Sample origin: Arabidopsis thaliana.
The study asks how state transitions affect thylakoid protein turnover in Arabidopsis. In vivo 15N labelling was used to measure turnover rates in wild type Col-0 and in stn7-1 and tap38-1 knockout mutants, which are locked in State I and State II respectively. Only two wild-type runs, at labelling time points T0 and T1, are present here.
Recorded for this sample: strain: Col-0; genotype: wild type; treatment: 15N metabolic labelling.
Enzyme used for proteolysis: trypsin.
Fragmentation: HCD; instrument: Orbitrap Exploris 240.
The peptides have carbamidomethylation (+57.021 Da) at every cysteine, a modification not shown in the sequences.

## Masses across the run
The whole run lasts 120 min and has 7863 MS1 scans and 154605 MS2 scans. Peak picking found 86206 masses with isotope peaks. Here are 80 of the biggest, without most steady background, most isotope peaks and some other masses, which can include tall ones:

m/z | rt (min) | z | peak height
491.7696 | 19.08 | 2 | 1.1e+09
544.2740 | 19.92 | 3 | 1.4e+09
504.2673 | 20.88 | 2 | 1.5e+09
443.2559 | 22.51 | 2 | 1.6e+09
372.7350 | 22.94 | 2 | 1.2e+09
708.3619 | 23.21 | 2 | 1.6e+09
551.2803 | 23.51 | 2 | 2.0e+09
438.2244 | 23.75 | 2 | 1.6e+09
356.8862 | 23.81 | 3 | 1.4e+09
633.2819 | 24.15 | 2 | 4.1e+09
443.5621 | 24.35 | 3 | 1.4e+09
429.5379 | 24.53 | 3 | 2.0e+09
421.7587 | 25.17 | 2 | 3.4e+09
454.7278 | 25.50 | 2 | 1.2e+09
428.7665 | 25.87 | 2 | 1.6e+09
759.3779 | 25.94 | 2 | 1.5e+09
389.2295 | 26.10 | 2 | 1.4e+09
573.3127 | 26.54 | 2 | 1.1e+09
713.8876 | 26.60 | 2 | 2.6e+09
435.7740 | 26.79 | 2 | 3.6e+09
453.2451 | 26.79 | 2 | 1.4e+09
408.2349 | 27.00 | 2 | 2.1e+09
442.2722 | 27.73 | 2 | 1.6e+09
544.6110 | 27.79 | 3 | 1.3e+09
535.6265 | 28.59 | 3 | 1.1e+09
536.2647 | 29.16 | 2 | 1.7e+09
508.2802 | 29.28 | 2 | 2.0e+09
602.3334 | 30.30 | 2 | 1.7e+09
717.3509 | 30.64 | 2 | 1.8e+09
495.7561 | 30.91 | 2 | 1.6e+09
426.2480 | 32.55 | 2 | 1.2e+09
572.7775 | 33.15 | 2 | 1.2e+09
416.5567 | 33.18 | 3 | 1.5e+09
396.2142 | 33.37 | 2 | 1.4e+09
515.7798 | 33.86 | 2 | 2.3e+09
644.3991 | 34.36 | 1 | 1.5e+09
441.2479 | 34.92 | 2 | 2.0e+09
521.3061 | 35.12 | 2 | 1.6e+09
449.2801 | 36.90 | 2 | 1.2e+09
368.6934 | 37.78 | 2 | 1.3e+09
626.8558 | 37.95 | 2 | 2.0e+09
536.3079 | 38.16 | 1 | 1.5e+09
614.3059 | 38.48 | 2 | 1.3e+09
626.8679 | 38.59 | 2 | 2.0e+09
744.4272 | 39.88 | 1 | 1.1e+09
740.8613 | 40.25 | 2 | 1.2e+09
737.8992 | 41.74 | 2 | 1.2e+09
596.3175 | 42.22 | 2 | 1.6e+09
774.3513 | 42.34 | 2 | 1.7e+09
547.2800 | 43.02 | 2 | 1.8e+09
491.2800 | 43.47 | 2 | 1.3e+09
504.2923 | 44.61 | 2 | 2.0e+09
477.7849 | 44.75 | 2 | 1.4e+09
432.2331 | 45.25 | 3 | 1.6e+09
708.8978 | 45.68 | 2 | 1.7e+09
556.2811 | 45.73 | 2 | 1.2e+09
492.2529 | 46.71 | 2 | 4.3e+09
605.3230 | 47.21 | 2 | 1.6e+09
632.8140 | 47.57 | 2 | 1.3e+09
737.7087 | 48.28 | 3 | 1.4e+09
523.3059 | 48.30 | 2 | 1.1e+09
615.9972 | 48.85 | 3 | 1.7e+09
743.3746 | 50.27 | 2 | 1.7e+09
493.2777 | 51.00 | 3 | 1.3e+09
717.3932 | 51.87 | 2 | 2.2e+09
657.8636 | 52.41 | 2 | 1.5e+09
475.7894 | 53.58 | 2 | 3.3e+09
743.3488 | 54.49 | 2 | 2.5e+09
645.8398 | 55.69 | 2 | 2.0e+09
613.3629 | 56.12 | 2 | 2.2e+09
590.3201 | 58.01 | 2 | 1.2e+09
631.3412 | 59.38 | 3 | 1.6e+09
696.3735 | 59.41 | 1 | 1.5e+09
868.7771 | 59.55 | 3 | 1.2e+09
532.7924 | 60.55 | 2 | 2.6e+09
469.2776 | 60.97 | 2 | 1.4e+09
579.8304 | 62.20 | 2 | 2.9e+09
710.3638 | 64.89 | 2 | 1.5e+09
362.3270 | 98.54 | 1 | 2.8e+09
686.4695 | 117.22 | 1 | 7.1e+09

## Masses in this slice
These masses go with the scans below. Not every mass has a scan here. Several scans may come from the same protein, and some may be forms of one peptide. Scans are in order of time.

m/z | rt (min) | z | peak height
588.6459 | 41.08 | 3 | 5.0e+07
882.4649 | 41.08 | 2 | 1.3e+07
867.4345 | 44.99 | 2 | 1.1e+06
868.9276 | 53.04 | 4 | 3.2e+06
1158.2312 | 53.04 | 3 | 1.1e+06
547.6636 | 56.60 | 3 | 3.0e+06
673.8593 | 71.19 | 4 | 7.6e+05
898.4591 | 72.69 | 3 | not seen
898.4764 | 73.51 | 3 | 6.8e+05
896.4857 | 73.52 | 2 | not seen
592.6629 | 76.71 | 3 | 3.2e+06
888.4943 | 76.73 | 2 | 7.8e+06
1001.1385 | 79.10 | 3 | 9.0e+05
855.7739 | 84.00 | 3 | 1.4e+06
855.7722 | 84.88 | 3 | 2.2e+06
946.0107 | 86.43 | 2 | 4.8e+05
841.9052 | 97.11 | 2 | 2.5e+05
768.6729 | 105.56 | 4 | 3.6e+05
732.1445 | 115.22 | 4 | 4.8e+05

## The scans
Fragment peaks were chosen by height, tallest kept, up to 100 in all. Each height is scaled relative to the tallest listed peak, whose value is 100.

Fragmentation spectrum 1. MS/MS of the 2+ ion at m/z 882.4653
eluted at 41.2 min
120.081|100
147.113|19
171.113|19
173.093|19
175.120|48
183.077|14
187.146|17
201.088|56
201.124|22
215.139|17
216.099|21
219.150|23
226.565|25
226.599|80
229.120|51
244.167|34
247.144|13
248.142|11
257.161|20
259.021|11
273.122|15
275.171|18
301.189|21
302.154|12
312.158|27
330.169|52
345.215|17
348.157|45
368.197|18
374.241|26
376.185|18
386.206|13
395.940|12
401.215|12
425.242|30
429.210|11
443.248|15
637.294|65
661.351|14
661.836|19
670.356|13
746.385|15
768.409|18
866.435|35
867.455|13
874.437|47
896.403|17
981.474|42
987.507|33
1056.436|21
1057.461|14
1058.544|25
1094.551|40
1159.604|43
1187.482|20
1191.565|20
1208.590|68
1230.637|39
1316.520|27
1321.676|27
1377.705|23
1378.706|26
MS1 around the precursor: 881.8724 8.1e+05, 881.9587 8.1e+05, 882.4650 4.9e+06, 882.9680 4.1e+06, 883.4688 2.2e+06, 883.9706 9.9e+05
Proposed peptides:
  VETLLNLDTKPYSDR (confidence 0.99)
Matched peaks: 175.120 y1 +R | 637.294 y5 | 866.435 y7 +TK | 981.474 y8 +D | 1094.551 y9 +L | 1208.590 y10 +N | 1321.676 y11 +L | 661.351 y11^2 | 768.409 y13^2 +TL | 229.120 b2 +VE | 330.169 b3 +T | 443.248 b4 +L | 273.122 y2-NH3 | 1191.565 y10-NH3 | 312.158 b3-H2O | 425.242 b4-H2O | 201.124 a2 | 348.157 int PYS
Likely co-fragmented peptide: LGSQFATAIQNASETPK, charge 2, m/z 881.96; its peaks: 147.113 y1 | 171.113 b2 | 244.167 y2 | 345.215 y3 | 386.206 b4 | 987.507 y9 | 1058.544 y10 | 1159.604 y11 | 1230.637 y12 | 1377.705 y13

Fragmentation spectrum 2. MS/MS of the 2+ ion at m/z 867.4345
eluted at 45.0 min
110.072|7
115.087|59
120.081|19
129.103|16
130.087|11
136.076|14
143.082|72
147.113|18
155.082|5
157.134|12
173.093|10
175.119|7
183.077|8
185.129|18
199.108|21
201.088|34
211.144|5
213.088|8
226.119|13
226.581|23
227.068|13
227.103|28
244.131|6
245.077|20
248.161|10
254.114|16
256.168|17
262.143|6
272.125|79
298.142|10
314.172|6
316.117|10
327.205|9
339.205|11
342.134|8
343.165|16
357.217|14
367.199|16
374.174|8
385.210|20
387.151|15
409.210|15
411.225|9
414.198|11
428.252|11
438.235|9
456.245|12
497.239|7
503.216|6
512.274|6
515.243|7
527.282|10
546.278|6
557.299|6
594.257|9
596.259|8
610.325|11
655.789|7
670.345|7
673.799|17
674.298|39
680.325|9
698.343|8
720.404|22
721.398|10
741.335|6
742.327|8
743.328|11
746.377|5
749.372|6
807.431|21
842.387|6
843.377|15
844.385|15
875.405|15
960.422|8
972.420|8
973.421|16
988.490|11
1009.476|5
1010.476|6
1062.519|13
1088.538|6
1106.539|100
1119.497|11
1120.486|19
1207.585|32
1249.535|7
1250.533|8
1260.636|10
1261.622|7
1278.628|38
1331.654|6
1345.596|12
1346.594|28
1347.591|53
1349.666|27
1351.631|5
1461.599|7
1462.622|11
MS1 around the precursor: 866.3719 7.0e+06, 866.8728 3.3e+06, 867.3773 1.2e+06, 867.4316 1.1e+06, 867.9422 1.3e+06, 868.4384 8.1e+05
Proposed peptides:
  EAALAATPSDSPTIFDK (confidence 0.99)
Matched peaks: 147.113 y1 +K | 262.143 y2 +D | 409.210 y3 +F | 720.404 y6 +PTI | 807.431 y7 +S | 1009.476 y9 +SD | 1106.539 y10 +P | 1207.585 y11 +T | 1278.628 y12 +A | 1349.666 y13 +A | 201.088 b2 +EA | 272.125 b3 +A | 385.210 b4 +L | 456.245 b5 +A | 527.282 b6 +A | 129.103 y1-H2O | 130.087 y1-NH3 | 1088.538 y10-H2O | 1331.654 y13-H2O | 183.077 b2-H2O | 254.114 b3-H2O | 367.199 b4-H2O | 438.235 b5-H2O | 610.325 b7-H2O | 173.093 a2 | 244.131 a3 | 357.217 a4 | 428.252 a5 | 256.168 int AAL | 327.205 int AALA | 387.151 int PSDS | 120.081 imm(F) | 1010.476 y9 M+1

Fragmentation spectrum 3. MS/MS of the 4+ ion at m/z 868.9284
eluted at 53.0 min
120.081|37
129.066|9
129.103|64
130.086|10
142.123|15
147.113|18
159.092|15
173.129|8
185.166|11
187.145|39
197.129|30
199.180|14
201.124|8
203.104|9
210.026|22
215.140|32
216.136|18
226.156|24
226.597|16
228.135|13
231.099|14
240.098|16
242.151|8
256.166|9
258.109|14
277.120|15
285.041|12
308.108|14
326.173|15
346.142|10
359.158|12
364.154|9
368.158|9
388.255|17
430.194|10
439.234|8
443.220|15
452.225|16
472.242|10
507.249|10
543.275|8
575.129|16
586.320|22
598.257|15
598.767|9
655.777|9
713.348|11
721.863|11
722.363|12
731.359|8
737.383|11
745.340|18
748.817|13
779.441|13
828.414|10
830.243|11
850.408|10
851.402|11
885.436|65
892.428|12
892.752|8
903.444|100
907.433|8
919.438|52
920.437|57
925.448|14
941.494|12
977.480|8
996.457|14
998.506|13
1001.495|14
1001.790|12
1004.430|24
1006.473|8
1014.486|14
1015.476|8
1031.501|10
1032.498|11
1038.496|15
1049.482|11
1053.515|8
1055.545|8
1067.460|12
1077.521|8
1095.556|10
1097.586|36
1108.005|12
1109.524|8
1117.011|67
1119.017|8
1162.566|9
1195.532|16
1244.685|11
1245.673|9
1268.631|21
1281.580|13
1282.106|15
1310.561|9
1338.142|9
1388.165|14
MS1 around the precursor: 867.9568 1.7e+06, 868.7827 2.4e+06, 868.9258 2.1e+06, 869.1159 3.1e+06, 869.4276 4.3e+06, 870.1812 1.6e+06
Proposed peptides:
  ITEQAGVVLTLDPKPIEGDWN[Deamidated]GAGCHTNYSTK (confidence 0.90)
Matched peaks: 147.113 y1 +K | 713.348 y6 | 850.408 y7 +H | 1067.460 y9 +GC | 1195.532 y11 +GA | 598.257 y11^2 | 1310.561 y12 +N[Deamidated] | 655.777 y12^2 | 748.817 y13^2 +W | 1004.430 y18^2 | 1117.011 y20^2 +PK | 1281.580 y23^2 +TLD | 1338.142 y24^2 +L | 892.428 y24^3 | 925.448 y25^3 +V | 977.480 y27^3 +GV | 215.140 b2 +IT | 472.242 b4 +EQ | 543.275 b5 +A | 1109.524 b31^3 | 129.103 y1-H2O | 130.086 y1-NH3 | 159.092 y3-H2O^2 | 1108.005 y20-H2O^2 | 197.129 b2-H2O | 326.173 b3-H2O | 187.145 a2 | 228.135 int AGV | 256.166 int GVV | 359.158 int TEQ | 430.194 int TEQA

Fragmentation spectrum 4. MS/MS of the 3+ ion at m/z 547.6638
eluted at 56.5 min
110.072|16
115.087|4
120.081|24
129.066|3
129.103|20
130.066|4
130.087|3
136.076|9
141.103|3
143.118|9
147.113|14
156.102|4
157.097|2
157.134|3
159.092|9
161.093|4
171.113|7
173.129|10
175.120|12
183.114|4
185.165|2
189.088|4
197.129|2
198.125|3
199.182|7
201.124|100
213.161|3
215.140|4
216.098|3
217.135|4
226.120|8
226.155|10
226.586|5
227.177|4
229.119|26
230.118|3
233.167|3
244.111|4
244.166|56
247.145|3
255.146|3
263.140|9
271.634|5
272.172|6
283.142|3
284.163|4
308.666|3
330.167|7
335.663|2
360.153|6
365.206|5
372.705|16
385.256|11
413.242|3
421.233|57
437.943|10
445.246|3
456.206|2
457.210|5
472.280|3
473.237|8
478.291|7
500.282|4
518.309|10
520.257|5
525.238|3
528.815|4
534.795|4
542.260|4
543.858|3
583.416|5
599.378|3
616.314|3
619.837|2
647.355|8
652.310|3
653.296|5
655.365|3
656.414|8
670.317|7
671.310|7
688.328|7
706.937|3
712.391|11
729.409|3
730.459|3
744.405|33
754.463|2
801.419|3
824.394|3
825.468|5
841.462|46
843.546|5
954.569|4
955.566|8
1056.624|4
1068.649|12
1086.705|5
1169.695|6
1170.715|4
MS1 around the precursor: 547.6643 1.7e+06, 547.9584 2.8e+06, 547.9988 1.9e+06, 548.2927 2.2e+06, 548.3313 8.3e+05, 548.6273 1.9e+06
Proposed peptides:
  DITPQGPVHILLIPK (confidence 0.99)
Matched peaks: 147.113 y1 +K | 244.166 y2 +P | 583.416 y5 +LLI | 1086.705 y10 | 543.858 y10^2 | 656.414 y12^2 +PQ | 437.943 y12^3 | 706.937 y13^2 +T | 229.119 b2 +DI | 330.167 b3 +T | 129.103 y1-H2O | 130.087 y1-NH3 | 226.155 y2-H2O | 599.378 y11-NH3^2 | 201.124 a2 | 283.142 int PQG | 110.072 imm(H)
Likely co-fragmented peptide: TSGNLSQIPPFDIPR, charge 3, m/z 547.96; its peaks: 175.120 y1 | 189.088 b2 | 272.172 y2 | 360.153 b4 | 385.256 y3 | 473.237 b5 | 500.282 y4 | 647.355 y5 | 688.328 b7 | 744.405 y6 | 841.462 y7

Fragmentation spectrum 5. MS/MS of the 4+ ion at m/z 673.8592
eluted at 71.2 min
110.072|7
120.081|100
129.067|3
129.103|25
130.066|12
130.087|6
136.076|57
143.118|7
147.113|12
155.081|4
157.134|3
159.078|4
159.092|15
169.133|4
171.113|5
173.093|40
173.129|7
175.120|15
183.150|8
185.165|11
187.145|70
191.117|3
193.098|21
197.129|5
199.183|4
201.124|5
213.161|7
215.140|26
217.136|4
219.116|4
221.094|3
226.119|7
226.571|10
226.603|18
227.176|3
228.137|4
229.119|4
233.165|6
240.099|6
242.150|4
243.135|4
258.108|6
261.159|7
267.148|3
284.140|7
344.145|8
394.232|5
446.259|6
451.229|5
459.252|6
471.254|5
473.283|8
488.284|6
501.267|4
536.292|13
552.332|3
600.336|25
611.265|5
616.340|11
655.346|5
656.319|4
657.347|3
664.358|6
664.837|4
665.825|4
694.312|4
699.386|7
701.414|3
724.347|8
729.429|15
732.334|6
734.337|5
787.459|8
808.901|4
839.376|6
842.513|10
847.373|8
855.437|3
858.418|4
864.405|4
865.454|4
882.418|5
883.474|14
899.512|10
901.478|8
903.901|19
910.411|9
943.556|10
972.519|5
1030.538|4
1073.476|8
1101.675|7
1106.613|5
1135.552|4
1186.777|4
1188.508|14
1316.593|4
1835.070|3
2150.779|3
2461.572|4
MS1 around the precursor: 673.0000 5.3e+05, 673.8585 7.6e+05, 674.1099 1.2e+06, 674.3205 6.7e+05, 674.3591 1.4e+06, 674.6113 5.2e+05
Proposed peptides:
  KVSGEVPWFGIEQEYTLLQQNVK (confidence 0.99)
Matched peaks: 147.113 y1 +K | 488.284 y4 +QNV | 616.340 y5 +Q | 729.429 y6 +L | 842.513 y7 +L | 943.556 y8 +T | 1106.613 y9 +Y | 501.267 b5 | 600.336 b6 +V | 883.474 b8 +PW | 1030.538 b9 +F | 129.103 y1-H2O | 130.087 y1-NH3 | 471.254 y4-NH3 | 865.454 b8-H2O | 120.081 imm(F) | 136.076 imm(Y) | 159.092 imm(W)
Likely co-fragmented peptide: TIIDDFKDYADLCFER, charge 3, m/z 674.32; its peaks: 175.120 y1 | 215.140 b2 | 451.229 y3 | 611.265 y4 | 724.347 y5 | 839.376 y6 | 910.411 y7 | 1073.476 y8 | 1188.508 y9 | 1316.593 y10

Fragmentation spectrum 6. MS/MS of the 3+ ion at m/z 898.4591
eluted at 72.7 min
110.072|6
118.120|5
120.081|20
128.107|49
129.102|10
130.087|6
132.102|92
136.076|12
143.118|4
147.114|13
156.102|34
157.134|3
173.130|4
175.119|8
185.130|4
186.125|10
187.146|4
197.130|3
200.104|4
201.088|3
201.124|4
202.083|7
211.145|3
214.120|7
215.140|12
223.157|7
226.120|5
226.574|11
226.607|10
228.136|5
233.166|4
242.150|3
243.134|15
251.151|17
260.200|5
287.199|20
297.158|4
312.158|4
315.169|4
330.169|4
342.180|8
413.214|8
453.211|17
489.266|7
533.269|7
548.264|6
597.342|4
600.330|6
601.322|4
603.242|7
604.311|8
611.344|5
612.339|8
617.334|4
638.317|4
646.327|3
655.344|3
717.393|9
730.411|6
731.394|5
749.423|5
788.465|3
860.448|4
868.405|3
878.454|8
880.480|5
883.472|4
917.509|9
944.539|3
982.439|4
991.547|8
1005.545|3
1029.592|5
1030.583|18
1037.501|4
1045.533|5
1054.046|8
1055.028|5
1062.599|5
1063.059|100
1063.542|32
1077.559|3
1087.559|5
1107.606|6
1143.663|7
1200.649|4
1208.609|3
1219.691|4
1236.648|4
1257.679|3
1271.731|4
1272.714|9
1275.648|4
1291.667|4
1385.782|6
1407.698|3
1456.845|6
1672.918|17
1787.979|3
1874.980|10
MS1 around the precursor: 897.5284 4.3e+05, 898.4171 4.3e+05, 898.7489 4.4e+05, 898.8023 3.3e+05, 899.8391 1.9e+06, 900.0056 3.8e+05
Proposed peptides: unassigned

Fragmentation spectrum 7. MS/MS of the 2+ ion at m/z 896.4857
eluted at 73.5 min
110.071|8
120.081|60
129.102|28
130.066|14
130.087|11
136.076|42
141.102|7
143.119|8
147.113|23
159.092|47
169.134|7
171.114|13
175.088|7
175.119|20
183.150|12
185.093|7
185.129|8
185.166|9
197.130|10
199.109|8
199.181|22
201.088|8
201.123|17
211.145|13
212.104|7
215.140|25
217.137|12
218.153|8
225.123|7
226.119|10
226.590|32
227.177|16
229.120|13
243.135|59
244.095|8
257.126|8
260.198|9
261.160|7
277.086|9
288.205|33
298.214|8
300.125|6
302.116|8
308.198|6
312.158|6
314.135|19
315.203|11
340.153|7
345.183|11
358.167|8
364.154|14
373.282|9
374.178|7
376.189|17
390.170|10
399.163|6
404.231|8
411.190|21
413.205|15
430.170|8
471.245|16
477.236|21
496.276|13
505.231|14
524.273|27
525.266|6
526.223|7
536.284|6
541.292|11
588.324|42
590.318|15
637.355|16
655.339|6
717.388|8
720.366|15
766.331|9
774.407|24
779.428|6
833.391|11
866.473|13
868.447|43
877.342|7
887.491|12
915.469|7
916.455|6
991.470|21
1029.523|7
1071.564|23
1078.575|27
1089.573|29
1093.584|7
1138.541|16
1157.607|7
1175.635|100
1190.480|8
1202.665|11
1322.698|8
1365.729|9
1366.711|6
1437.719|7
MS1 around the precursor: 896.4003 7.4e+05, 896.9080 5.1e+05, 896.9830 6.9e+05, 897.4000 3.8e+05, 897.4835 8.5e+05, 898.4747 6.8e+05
Proposed peptides:
  IIAEYIW[Oxidation]IGGSGIDLR (confidence 0.75)
Matched peaks: 175.119 y1 +R | 288.205 y2 +L | 717.388 y7 | 774.407 y8 +G | 887.491 y9 +I | 1089.573 y10 +W[Oxidation] | 1202.665 y11 +I | 1365.729 y12 +Y | 227.177 b2 +II | 298.214 b3 +A | 590.318 b5 +EY | 1071.564 y10-H2O | 536.284 y10-H2O^2 | 199.181 a2 | 364.154 int AEY | 477.236 int IAEY | 136.076 imm(Y) | 159.092 imm(W)

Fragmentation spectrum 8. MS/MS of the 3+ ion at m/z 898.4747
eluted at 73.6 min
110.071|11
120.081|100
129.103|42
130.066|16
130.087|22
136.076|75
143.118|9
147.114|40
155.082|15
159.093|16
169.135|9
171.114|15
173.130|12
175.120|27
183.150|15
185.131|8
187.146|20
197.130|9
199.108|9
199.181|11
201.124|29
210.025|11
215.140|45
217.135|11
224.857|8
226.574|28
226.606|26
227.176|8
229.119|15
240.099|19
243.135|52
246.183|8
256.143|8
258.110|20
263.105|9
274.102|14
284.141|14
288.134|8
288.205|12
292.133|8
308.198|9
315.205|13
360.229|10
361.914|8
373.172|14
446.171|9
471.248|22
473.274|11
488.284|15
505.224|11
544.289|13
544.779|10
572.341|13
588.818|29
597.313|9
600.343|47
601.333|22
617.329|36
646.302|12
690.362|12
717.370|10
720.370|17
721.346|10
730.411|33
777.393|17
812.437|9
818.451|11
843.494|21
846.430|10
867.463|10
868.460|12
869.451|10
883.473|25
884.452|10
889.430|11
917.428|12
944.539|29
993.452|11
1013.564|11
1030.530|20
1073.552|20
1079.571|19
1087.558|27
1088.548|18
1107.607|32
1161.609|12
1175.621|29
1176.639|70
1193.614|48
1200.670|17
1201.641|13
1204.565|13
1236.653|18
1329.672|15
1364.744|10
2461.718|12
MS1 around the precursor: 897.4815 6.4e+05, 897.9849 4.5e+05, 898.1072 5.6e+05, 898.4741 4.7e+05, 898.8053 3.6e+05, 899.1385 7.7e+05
Against scan 5, this peptide measures about 0.99 Da heavier. The peaks in common include scan 5's b6, b8, b9, y1 and y4. Shifted by that mass: scan 5's y5 to 617.329, y6 to 730.411, y7 to 843.494, y8 to 944.539, y9 to 1107.607.
Proposed peptides:
  KVSGEVPWFGIEQEYTLLQ[Deamidated]QNVK (confidence 0.98)
Matched peaks: 147.114 y1 +K | 246.183 y2 +V | 360.229 y3 +N | 488.284 y4 +Q | 617.329 y5 +Q[Deamidated] | 730.411 y6 +L | 843.494 y7 +L | 944.539 y8 +T | 1107.607 y9 +Y | 1236.653 y10 +E | 1161.609 y19^2 | 315.205 b3 +KVS | 600.343 b6 +GEV | 883.473 b8 +PW | 1030.530 b9 +F | 1087.558 b10 +G | 544.289 b10^2 | 1200.670 b11 +I | 1329.672 b12 +E | 129.103 y1-H2O | 130.087 y1-NH3 | 471.248 y4-NH3 | 1088.548 y18-NH3^2 | 720.370 b13-H2O^2 | 917.428 b16-NH3^2 | 572.341 a6 | 373.172 int VSGE | 120.081 imm(F) | 136.076 imm(Y) | 159.093 imm(W)

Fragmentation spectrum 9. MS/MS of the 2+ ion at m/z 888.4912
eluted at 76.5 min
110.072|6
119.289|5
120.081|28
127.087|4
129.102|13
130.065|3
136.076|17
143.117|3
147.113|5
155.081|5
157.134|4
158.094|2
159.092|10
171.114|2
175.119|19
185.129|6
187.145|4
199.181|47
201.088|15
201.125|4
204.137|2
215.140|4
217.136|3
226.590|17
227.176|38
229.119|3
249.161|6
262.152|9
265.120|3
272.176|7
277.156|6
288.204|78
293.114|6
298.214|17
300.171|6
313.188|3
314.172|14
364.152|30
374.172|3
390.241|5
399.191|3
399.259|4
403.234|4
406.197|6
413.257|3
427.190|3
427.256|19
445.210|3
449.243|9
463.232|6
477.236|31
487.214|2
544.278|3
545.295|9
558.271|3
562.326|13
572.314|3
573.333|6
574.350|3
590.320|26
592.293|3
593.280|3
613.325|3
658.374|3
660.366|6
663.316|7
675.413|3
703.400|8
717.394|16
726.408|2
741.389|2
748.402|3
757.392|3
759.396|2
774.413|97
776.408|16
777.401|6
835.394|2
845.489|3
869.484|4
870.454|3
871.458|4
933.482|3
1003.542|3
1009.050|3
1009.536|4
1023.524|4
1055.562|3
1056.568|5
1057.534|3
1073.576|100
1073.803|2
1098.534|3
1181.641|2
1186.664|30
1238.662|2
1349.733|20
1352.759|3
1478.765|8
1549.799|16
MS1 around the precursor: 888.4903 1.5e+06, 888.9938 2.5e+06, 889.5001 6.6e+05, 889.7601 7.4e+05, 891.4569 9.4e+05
Proposed peptides:
  IIAEYIWIGGSGIDLR (confidence 0.99)
Matched peaks: 175.119 y1 +R | 288.204 y2 +L | 403.234 y3 +D | 573.333 y5 +GI | 660.366 y6 +S | 717.394 y7 +G | 774.413 y8 +G | 1073.576 y10 +WI | 1186.664 y11 +I | 1349.733 y12 +Y | 1478.765 y13 +E | 1549.799 y14 +A | 227.176 b2 +II | 298.214 b3 +A | 427.256 b4 +E | 590.320 b5 +Y | 703.400 b6 +I | 158.094 y1-NH3 | 757.392 y8-NH3 | 869.484 y9-H2O | 1055.562 y10-H2O | 572.314 b5-H2O | 199.181 a2 | 399.259 a4 | 562.326 a5 | 675.413 a6 | 143.117 int IG-CO | 157.134 int IA-CO | 171.114 int IG | 185.129 int IA | 201.088 int AE | 201.125 int ID-CO | 229.119 int ID | 249.161 int YI-CO | 265.120 int EY-CO | 272.176 int IW-CO | 277.156 int YI | 293.114 int EY | 300.171 int IW | 314.172 int IAE | 364.152 int AEY | 406.197 int EYI | 413.257 int IWI | 463.232 int YIW | 477.236 int IAEY | 136.076 imm(Y) | 159.092 imm(W)

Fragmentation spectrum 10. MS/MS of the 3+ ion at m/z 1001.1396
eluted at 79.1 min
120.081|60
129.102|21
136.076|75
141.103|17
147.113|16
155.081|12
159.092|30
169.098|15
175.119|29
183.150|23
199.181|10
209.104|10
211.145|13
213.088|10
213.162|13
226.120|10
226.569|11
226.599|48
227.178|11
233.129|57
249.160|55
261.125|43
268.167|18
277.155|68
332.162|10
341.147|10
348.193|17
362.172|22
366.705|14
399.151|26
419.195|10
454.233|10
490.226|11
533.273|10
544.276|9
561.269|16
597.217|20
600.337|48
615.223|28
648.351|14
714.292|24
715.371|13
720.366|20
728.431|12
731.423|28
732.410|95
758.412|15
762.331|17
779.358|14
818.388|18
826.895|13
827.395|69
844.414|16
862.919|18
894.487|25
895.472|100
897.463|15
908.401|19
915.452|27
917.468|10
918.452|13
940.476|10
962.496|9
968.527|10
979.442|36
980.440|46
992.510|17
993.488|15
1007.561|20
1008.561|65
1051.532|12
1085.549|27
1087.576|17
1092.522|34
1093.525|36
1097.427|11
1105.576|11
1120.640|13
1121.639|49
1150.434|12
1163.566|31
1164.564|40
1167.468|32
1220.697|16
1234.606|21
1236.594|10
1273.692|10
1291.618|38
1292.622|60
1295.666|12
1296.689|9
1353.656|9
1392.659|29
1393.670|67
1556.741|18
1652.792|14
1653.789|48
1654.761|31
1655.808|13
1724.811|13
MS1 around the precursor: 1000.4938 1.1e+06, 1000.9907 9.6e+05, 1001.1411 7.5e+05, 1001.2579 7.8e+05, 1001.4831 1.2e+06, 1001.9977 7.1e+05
Proposed peptides:
  WNYDGSSTGQAPGEDSEVILYPQ[Deamidated]AIFR (confidence 0.80)
Matched peaks: 175.119 y1 +R | 732.410 y6 | 366.705 y6^2 | 895.472 y7 +Y | 1008.561 y8 +L | 1121.639 y9 +I | 1220.697 y10 +V | 1167.468 b11 | 715.371 y6-NH3 | 1150.434 b11-NH3 | 226.120 int APG | 399.151 int PGED | 615.223 int PGEDSE | 120.081 imm(F) | 136.076 imm(Y) | 159.092 imm(W)

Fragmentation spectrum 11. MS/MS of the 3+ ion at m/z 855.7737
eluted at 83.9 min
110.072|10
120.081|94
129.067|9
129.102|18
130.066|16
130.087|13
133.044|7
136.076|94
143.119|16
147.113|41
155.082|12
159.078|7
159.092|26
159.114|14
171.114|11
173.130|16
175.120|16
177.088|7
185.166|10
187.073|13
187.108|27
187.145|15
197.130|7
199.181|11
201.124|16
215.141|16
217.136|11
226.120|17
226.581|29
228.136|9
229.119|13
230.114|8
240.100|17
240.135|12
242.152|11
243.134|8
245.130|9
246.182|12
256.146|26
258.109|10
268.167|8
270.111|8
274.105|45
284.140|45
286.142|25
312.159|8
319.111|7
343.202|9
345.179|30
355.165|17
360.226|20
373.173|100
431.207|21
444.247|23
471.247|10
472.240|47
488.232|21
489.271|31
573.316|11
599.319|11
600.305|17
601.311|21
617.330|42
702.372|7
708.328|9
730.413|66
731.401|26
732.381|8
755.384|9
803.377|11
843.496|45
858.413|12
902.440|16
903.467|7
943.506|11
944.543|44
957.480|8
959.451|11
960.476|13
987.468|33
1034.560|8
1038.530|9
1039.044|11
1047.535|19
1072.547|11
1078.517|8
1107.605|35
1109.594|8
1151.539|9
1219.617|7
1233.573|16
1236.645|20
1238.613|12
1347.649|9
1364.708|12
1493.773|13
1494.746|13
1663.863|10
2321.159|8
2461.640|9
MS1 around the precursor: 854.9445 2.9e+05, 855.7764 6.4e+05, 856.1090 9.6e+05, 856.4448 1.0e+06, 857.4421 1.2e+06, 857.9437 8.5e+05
Against scan 8, this peptide measures about 128.10 Da lighter. The peaks in common include scan 8's y2, y3, y5, y6, y7, y8, y9 and y10. Moved by the same mass: scan 8's b3 to 187.108 (b2 here), b6 to 472.240 (b5 here), b8 to 755.384 (b7 here), b9 to 902.440 (b8 here), b11 to 1072.547 (b10 here).
Proposed peptides:
  VSGEVPWFGIEQEYTLLQQ[Deamidated]NVK (confidence 0.98)
Matched peaks: 147.113 y1 +K | 246.182 y2 +V | 360.226 y3 +N | 489.271 y4 +Q[Deamidated] | 617.330 y5 +Q | 730.413 y6 +L | 843.496 y7 +L | 944.543 y8 +T | 1107.605 y9 +Y | 1236.645 y10 +E | 1364.708 y11 +Q | 1663.863 y14 +GIE | 1047.535 y17^2 +PWF | 187.108 b2 +VS | 373.173 b4 +GE | 472.240 b5 +V | 755.384 b7 +PW | 902.440 b8 +F | 1072.547 b10 +GI | 129.102 y1-H2O | 130.087 y1-NH3 | 343.202 y3-NH3 | 600.305 y5-NH3 | 1219.617 y10-NH3 | 1038.530 y17-H2O^2 | 226.120 b3-H2O | 355.165 b4-H2O | 159.114 a2 | 345.179 a4 | 444.247 a5 | 143.119 int GI-CO | 159.078 int GE-CO | 171.114 int GI | 187.073 int GE | 187.145 int TL-CO | 197.130 int VP | 201.124 int EV-CO | 215.141 int TL | 229.119 int EV | 230.114 int EQ-CO | 240.100 int EQ-H2O | 242.152 int LQ | 243.134 int IE | 256.146 int PW-CO | 258.109 int EQ | 274.105 int SGE | 284.140 int PW | 286.142 int GEV | 431.207 int PWF | 488.232 int PWFG | 601.311 int PWFGI | 120.081 imm(F) | 136.076 imm(Y) | 159.092 imm(W)

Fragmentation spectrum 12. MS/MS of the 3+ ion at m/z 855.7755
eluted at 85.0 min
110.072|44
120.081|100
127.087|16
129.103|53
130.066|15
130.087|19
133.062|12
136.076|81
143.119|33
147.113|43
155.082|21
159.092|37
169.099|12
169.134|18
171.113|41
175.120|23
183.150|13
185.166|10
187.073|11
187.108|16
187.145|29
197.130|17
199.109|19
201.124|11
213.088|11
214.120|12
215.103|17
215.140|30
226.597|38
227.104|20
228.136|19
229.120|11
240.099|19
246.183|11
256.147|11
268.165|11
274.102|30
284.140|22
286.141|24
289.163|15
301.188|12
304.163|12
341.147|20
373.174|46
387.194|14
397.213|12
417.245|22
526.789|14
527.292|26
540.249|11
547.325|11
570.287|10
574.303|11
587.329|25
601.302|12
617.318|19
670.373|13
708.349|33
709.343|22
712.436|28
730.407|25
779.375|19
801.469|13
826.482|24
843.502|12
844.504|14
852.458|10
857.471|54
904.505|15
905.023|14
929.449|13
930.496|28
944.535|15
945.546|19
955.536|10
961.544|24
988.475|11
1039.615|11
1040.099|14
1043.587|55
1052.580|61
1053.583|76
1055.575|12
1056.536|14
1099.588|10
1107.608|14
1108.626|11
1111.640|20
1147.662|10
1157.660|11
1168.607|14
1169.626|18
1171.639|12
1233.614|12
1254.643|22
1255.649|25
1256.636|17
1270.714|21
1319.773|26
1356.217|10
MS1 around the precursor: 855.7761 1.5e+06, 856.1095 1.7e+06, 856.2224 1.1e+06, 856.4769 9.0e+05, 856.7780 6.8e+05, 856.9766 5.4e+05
Proposed peptides:
  VSGEVPWFGIEQEYTLLQQ[Deamidated]NVK (confidence 0.35)
  VSGEVPWFGIEQEYTLLQ[Deamidated]QNVK (confidence 0.30)
  VSGEVPWFGIEQEYTLLQQN[Deamidated]VK (confidence 0.25)
Matched peaks (first sequence): 147.113 y1 +K | 246.183 y2 +V | 617.318 y5 +QQ[Deamidated]N | 730.407 y6 +L | 843.502 y7 +L | 944.535 y8 +T | 1107.608 y9 +Y | 1233.614 y21^2 | 187.108 b2 +VS | 373.174 b4 +GE | 129.103 y1-H2O | 130.087 y1-NH3 | 826.482 y7-NH3 | 169.099 b2-H2O | 274.102 int SGE | 286.141 int GEV | 120.081 imm(F) | 136.076 imm(Y) | 159.092 imm(W)

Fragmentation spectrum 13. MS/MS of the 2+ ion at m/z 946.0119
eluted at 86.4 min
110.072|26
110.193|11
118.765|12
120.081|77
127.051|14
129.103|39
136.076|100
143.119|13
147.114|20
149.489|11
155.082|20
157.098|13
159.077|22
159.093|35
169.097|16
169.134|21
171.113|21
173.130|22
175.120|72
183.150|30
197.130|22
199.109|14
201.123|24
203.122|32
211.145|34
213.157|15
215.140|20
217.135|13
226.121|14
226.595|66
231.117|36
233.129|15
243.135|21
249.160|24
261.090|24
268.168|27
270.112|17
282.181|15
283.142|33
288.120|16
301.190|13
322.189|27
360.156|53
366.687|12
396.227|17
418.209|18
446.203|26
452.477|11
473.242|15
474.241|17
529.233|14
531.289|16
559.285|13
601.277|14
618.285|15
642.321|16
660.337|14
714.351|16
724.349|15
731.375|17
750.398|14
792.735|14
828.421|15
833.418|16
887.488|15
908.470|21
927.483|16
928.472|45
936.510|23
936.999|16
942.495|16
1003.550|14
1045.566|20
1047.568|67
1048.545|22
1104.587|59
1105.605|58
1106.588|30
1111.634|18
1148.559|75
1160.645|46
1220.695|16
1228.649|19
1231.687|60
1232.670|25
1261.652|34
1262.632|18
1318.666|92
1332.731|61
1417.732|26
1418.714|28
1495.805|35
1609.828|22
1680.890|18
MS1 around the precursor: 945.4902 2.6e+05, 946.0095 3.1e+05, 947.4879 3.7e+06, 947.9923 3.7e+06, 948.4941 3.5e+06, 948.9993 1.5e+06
Proposed peptides:
  IPANYTALTPLWFLDR (confidence 0.99)
Matched peaks: 175.120 y1 +R | 1047.568 y8 | 1160.645 y9 +L | 1231.687 y10 +A | 1332.731 y11 +T | 1495.805 y12 +Y | 1609.828 y13 +N | 1680.890 y14 +A | 211.145 b2 +IP | 282.181 b3 +A | 396.227 b4 +N | 559.285 b5 +Y | 660.337 b6 +T | 731.375 b7 +A | 642.321 b6-H2O | 714.351 b7-NH3 | 927.483 b9-H2O | 928.472 b9-NH3 | 183.150 a2 | 936.999 prec-H2O^2 | 283.142 int PAN | 446.203 int PANY | 120.081 imm(F) | 136.076 imm(Y) | 159.093 imm(W)
Likely co-fragmented peptide: VMELVGLGYTGWFVYR, charge 2, m/z 945.49; its peaks: 231.117 b2 | 473.242 b4 | 1148.559 y9 | 1318.666 y11 | 1417.732 y12

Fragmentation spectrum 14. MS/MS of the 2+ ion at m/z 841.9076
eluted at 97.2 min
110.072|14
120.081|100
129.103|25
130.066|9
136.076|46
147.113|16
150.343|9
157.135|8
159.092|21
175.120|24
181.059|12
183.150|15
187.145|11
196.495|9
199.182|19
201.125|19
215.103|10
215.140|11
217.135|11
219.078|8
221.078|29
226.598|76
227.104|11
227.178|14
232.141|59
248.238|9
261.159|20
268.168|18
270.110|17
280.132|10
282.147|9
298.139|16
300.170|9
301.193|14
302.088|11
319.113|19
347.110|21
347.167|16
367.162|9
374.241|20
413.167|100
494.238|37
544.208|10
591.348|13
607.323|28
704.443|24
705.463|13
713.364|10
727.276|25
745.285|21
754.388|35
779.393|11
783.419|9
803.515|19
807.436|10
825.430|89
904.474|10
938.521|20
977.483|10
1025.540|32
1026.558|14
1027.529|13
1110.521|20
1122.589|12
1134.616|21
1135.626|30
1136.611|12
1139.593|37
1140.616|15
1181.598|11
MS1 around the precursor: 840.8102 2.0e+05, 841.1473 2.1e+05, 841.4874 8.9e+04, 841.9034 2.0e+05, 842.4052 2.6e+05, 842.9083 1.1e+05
Proposed peptides:
  [Gln->pyro-Glu]-QSVDMNSIAFLFDGR (confidence 0.90)
Matched peaks: 175.120 y1 +R | 232.141 y2 +G | 347.167 y3 +D | 494.238 y4 +F | 607.323 y5 +L | 754.388 y6 +F | 825.430 y7 +A | 938.521 y8 +I | 1025.540 y9 +S | 1139.593 y10 +N | 298.139 b3 +[Gln->pyro-Glu]-QSV | 413.167 b4 +D | 544.208 b5 +M | 745.285 b7 +NS | 181.059 b2-H2O | 280.132 b3-H2O | 727.276 b7-H2O | 201.125 int SI | 215.103 int VD | 261.159 int FL | 120.081 imm(F)

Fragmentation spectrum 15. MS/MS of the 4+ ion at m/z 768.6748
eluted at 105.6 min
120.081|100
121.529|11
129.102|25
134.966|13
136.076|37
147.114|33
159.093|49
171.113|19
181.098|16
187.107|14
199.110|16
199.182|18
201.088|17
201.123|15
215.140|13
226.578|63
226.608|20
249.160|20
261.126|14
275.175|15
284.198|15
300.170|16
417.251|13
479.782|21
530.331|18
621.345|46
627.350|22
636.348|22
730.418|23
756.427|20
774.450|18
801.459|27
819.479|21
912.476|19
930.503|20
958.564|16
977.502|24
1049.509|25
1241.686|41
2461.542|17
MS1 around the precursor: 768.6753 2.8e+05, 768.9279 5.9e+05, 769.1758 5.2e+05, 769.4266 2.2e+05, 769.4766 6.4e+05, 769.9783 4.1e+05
Proposed peptides:
  PYIVTSLLAETTLLWEPTLEAEALAAQK (confidence 0.90)
Matched peaks: 147.114 y1 +K | 275.175 y2 +Q | 417.251 y4 +AA | 530.331 y5 +L | 730.418 y7 +EA | 801.459 y8 +A | 930.503 y9 +E | 1241.686 y12 +PTL | 621.345 y12^2 | 261.126 b2 +PY | 774.450 b7 | 958.564 b9 +LA | 129.102 y1-H2O | 912.476 y9-H2O | 756.427 b7-H2O | 171.113 int PT-CO | 181.098 int PT-H2O | 199.110 int PT | 201.088 int AE | 215.140 int TL | 136.076 imm(Y) | 159.093 imm(W)

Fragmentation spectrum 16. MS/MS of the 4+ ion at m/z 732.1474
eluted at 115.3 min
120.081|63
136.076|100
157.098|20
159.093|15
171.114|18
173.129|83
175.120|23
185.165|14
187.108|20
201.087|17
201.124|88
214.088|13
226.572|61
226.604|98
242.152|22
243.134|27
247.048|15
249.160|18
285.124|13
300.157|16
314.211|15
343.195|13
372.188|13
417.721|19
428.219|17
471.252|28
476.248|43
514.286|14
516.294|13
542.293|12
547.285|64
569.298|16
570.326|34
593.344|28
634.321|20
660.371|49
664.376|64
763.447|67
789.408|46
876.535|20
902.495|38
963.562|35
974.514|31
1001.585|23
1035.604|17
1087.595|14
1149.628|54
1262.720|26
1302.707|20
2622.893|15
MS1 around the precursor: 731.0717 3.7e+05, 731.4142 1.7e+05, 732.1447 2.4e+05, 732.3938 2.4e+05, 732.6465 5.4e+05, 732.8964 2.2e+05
Proposed peptides:
  VGATAAVYTASILEYLTAEVLELAGNASK (confidence 0.90)
Matched peaks: 476.248 y5 | 547.285 y6 +A | 660.371 y7 +L | 789.408 y8 +E | 902.495 y9 +L | 1302.707 y13 | 157.098 b2 +VG | 471.252 b6 | 570.326 b7 +V | 1087.595 b12-H2O | 242.152 int AAV | 300.157 int AEV | 136.076 imm(Y)
Likely co-fragmented peptide: TVIDASLVAGFTIR, charge 2, m/z 731.92; its peaks: 175.120 y1 | 201.124 b2 | 314.211 b3 | 593.344 y5 | 664.376 y6 | 763.447 y7 | 876.535 y8 | 963.562 y9 | 1149.628 y11 | 1262.720 y12

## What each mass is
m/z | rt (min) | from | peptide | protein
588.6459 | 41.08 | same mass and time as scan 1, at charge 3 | VETLLNLDTKPYSDR | GLN2
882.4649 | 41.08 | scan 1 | VETLLNLDTKPYSDR | GLN2
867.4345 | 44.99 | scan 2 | EAALAATPSDSPTIFDK | HINT1
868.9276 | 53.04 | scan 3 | ITEQAGVVLTLDPKPIEGDWN[Deamidated]GAGCHTNYSTK | GLN2
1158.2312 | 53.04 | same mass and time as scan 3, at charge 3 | ITEQAGVVLTLDPKPIEGDWN[Deamidated]GAGCHTNYSTK | GLN2
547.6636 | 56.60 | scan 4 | DITPQGPVHILLIPK | HINT1
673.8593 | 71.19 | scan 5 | KVSGEVPWFGIEQEYTLLQQNVK | GLN2
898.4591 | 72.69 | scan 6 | unknown | -
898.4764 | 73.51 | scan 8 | KVSGEVPWFGIEQEYTLLQ[Deamidated]QNVK | GLN2
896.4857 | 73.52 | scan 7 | IIAEYIW[Oxidation]IGGSGIDLR (uncertain) | GLN2, if the peptide is right
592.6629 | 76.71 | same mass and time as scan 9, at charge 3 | IIAEYIWIGGSGIDLR | GLN2
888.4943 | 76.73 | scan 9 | IIAEYIWIGGSGIDLR | GLN2
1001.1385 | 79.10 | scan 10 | WNYDGSSTGQAPGEDSEVILYPQ[Deamidated]AIFR (uncertain) | GLN2, if the peptide is right
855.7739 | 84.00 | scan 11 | VSGEVPWFGIEQEYTLLQQ[Deamidated]NVK | GLN2
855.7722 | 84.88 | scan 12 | VSGEVPWFGIEQEYTLLQQ[Deamidated]NVK (site uncertain) | GLN2
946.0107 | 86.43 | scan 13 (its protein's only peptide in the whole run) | IPANYTALTPLWFLDR | AAE7 (rests on one peptide)
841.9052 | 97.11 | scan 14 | [Gln->pyro-Glu]-QSVDMNSIAFLFDGR | SUMO1
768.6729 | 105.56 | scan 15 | PYIVTSLLAETTLLWEPTLEAEALAAQK | GLN2
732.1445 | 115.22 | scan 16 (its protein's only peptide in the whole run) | VGATAAVYTASILEYLTAEVLELAGNASK | H2AV (or a close relative) (rests on one peptide)

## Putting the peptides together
- Scans 1, 3, 5, 8, 9, 11, 12 and 15: 6 peptides of Glutamine synthetase, chloroplastic/mitochondrial (GLN2, Q43127). These scans cover residues 62-92, 176-198, 282-313 and 398-425 of its 430 residues. Scans 7 and 10 may belong here too.
- Scans 2 and 4: 2 peptides of Adenylylsulfatase HINT1 (HINT1, Q8GUN2). These scans cover residues 24-40 and 62-76 of its 147 residues.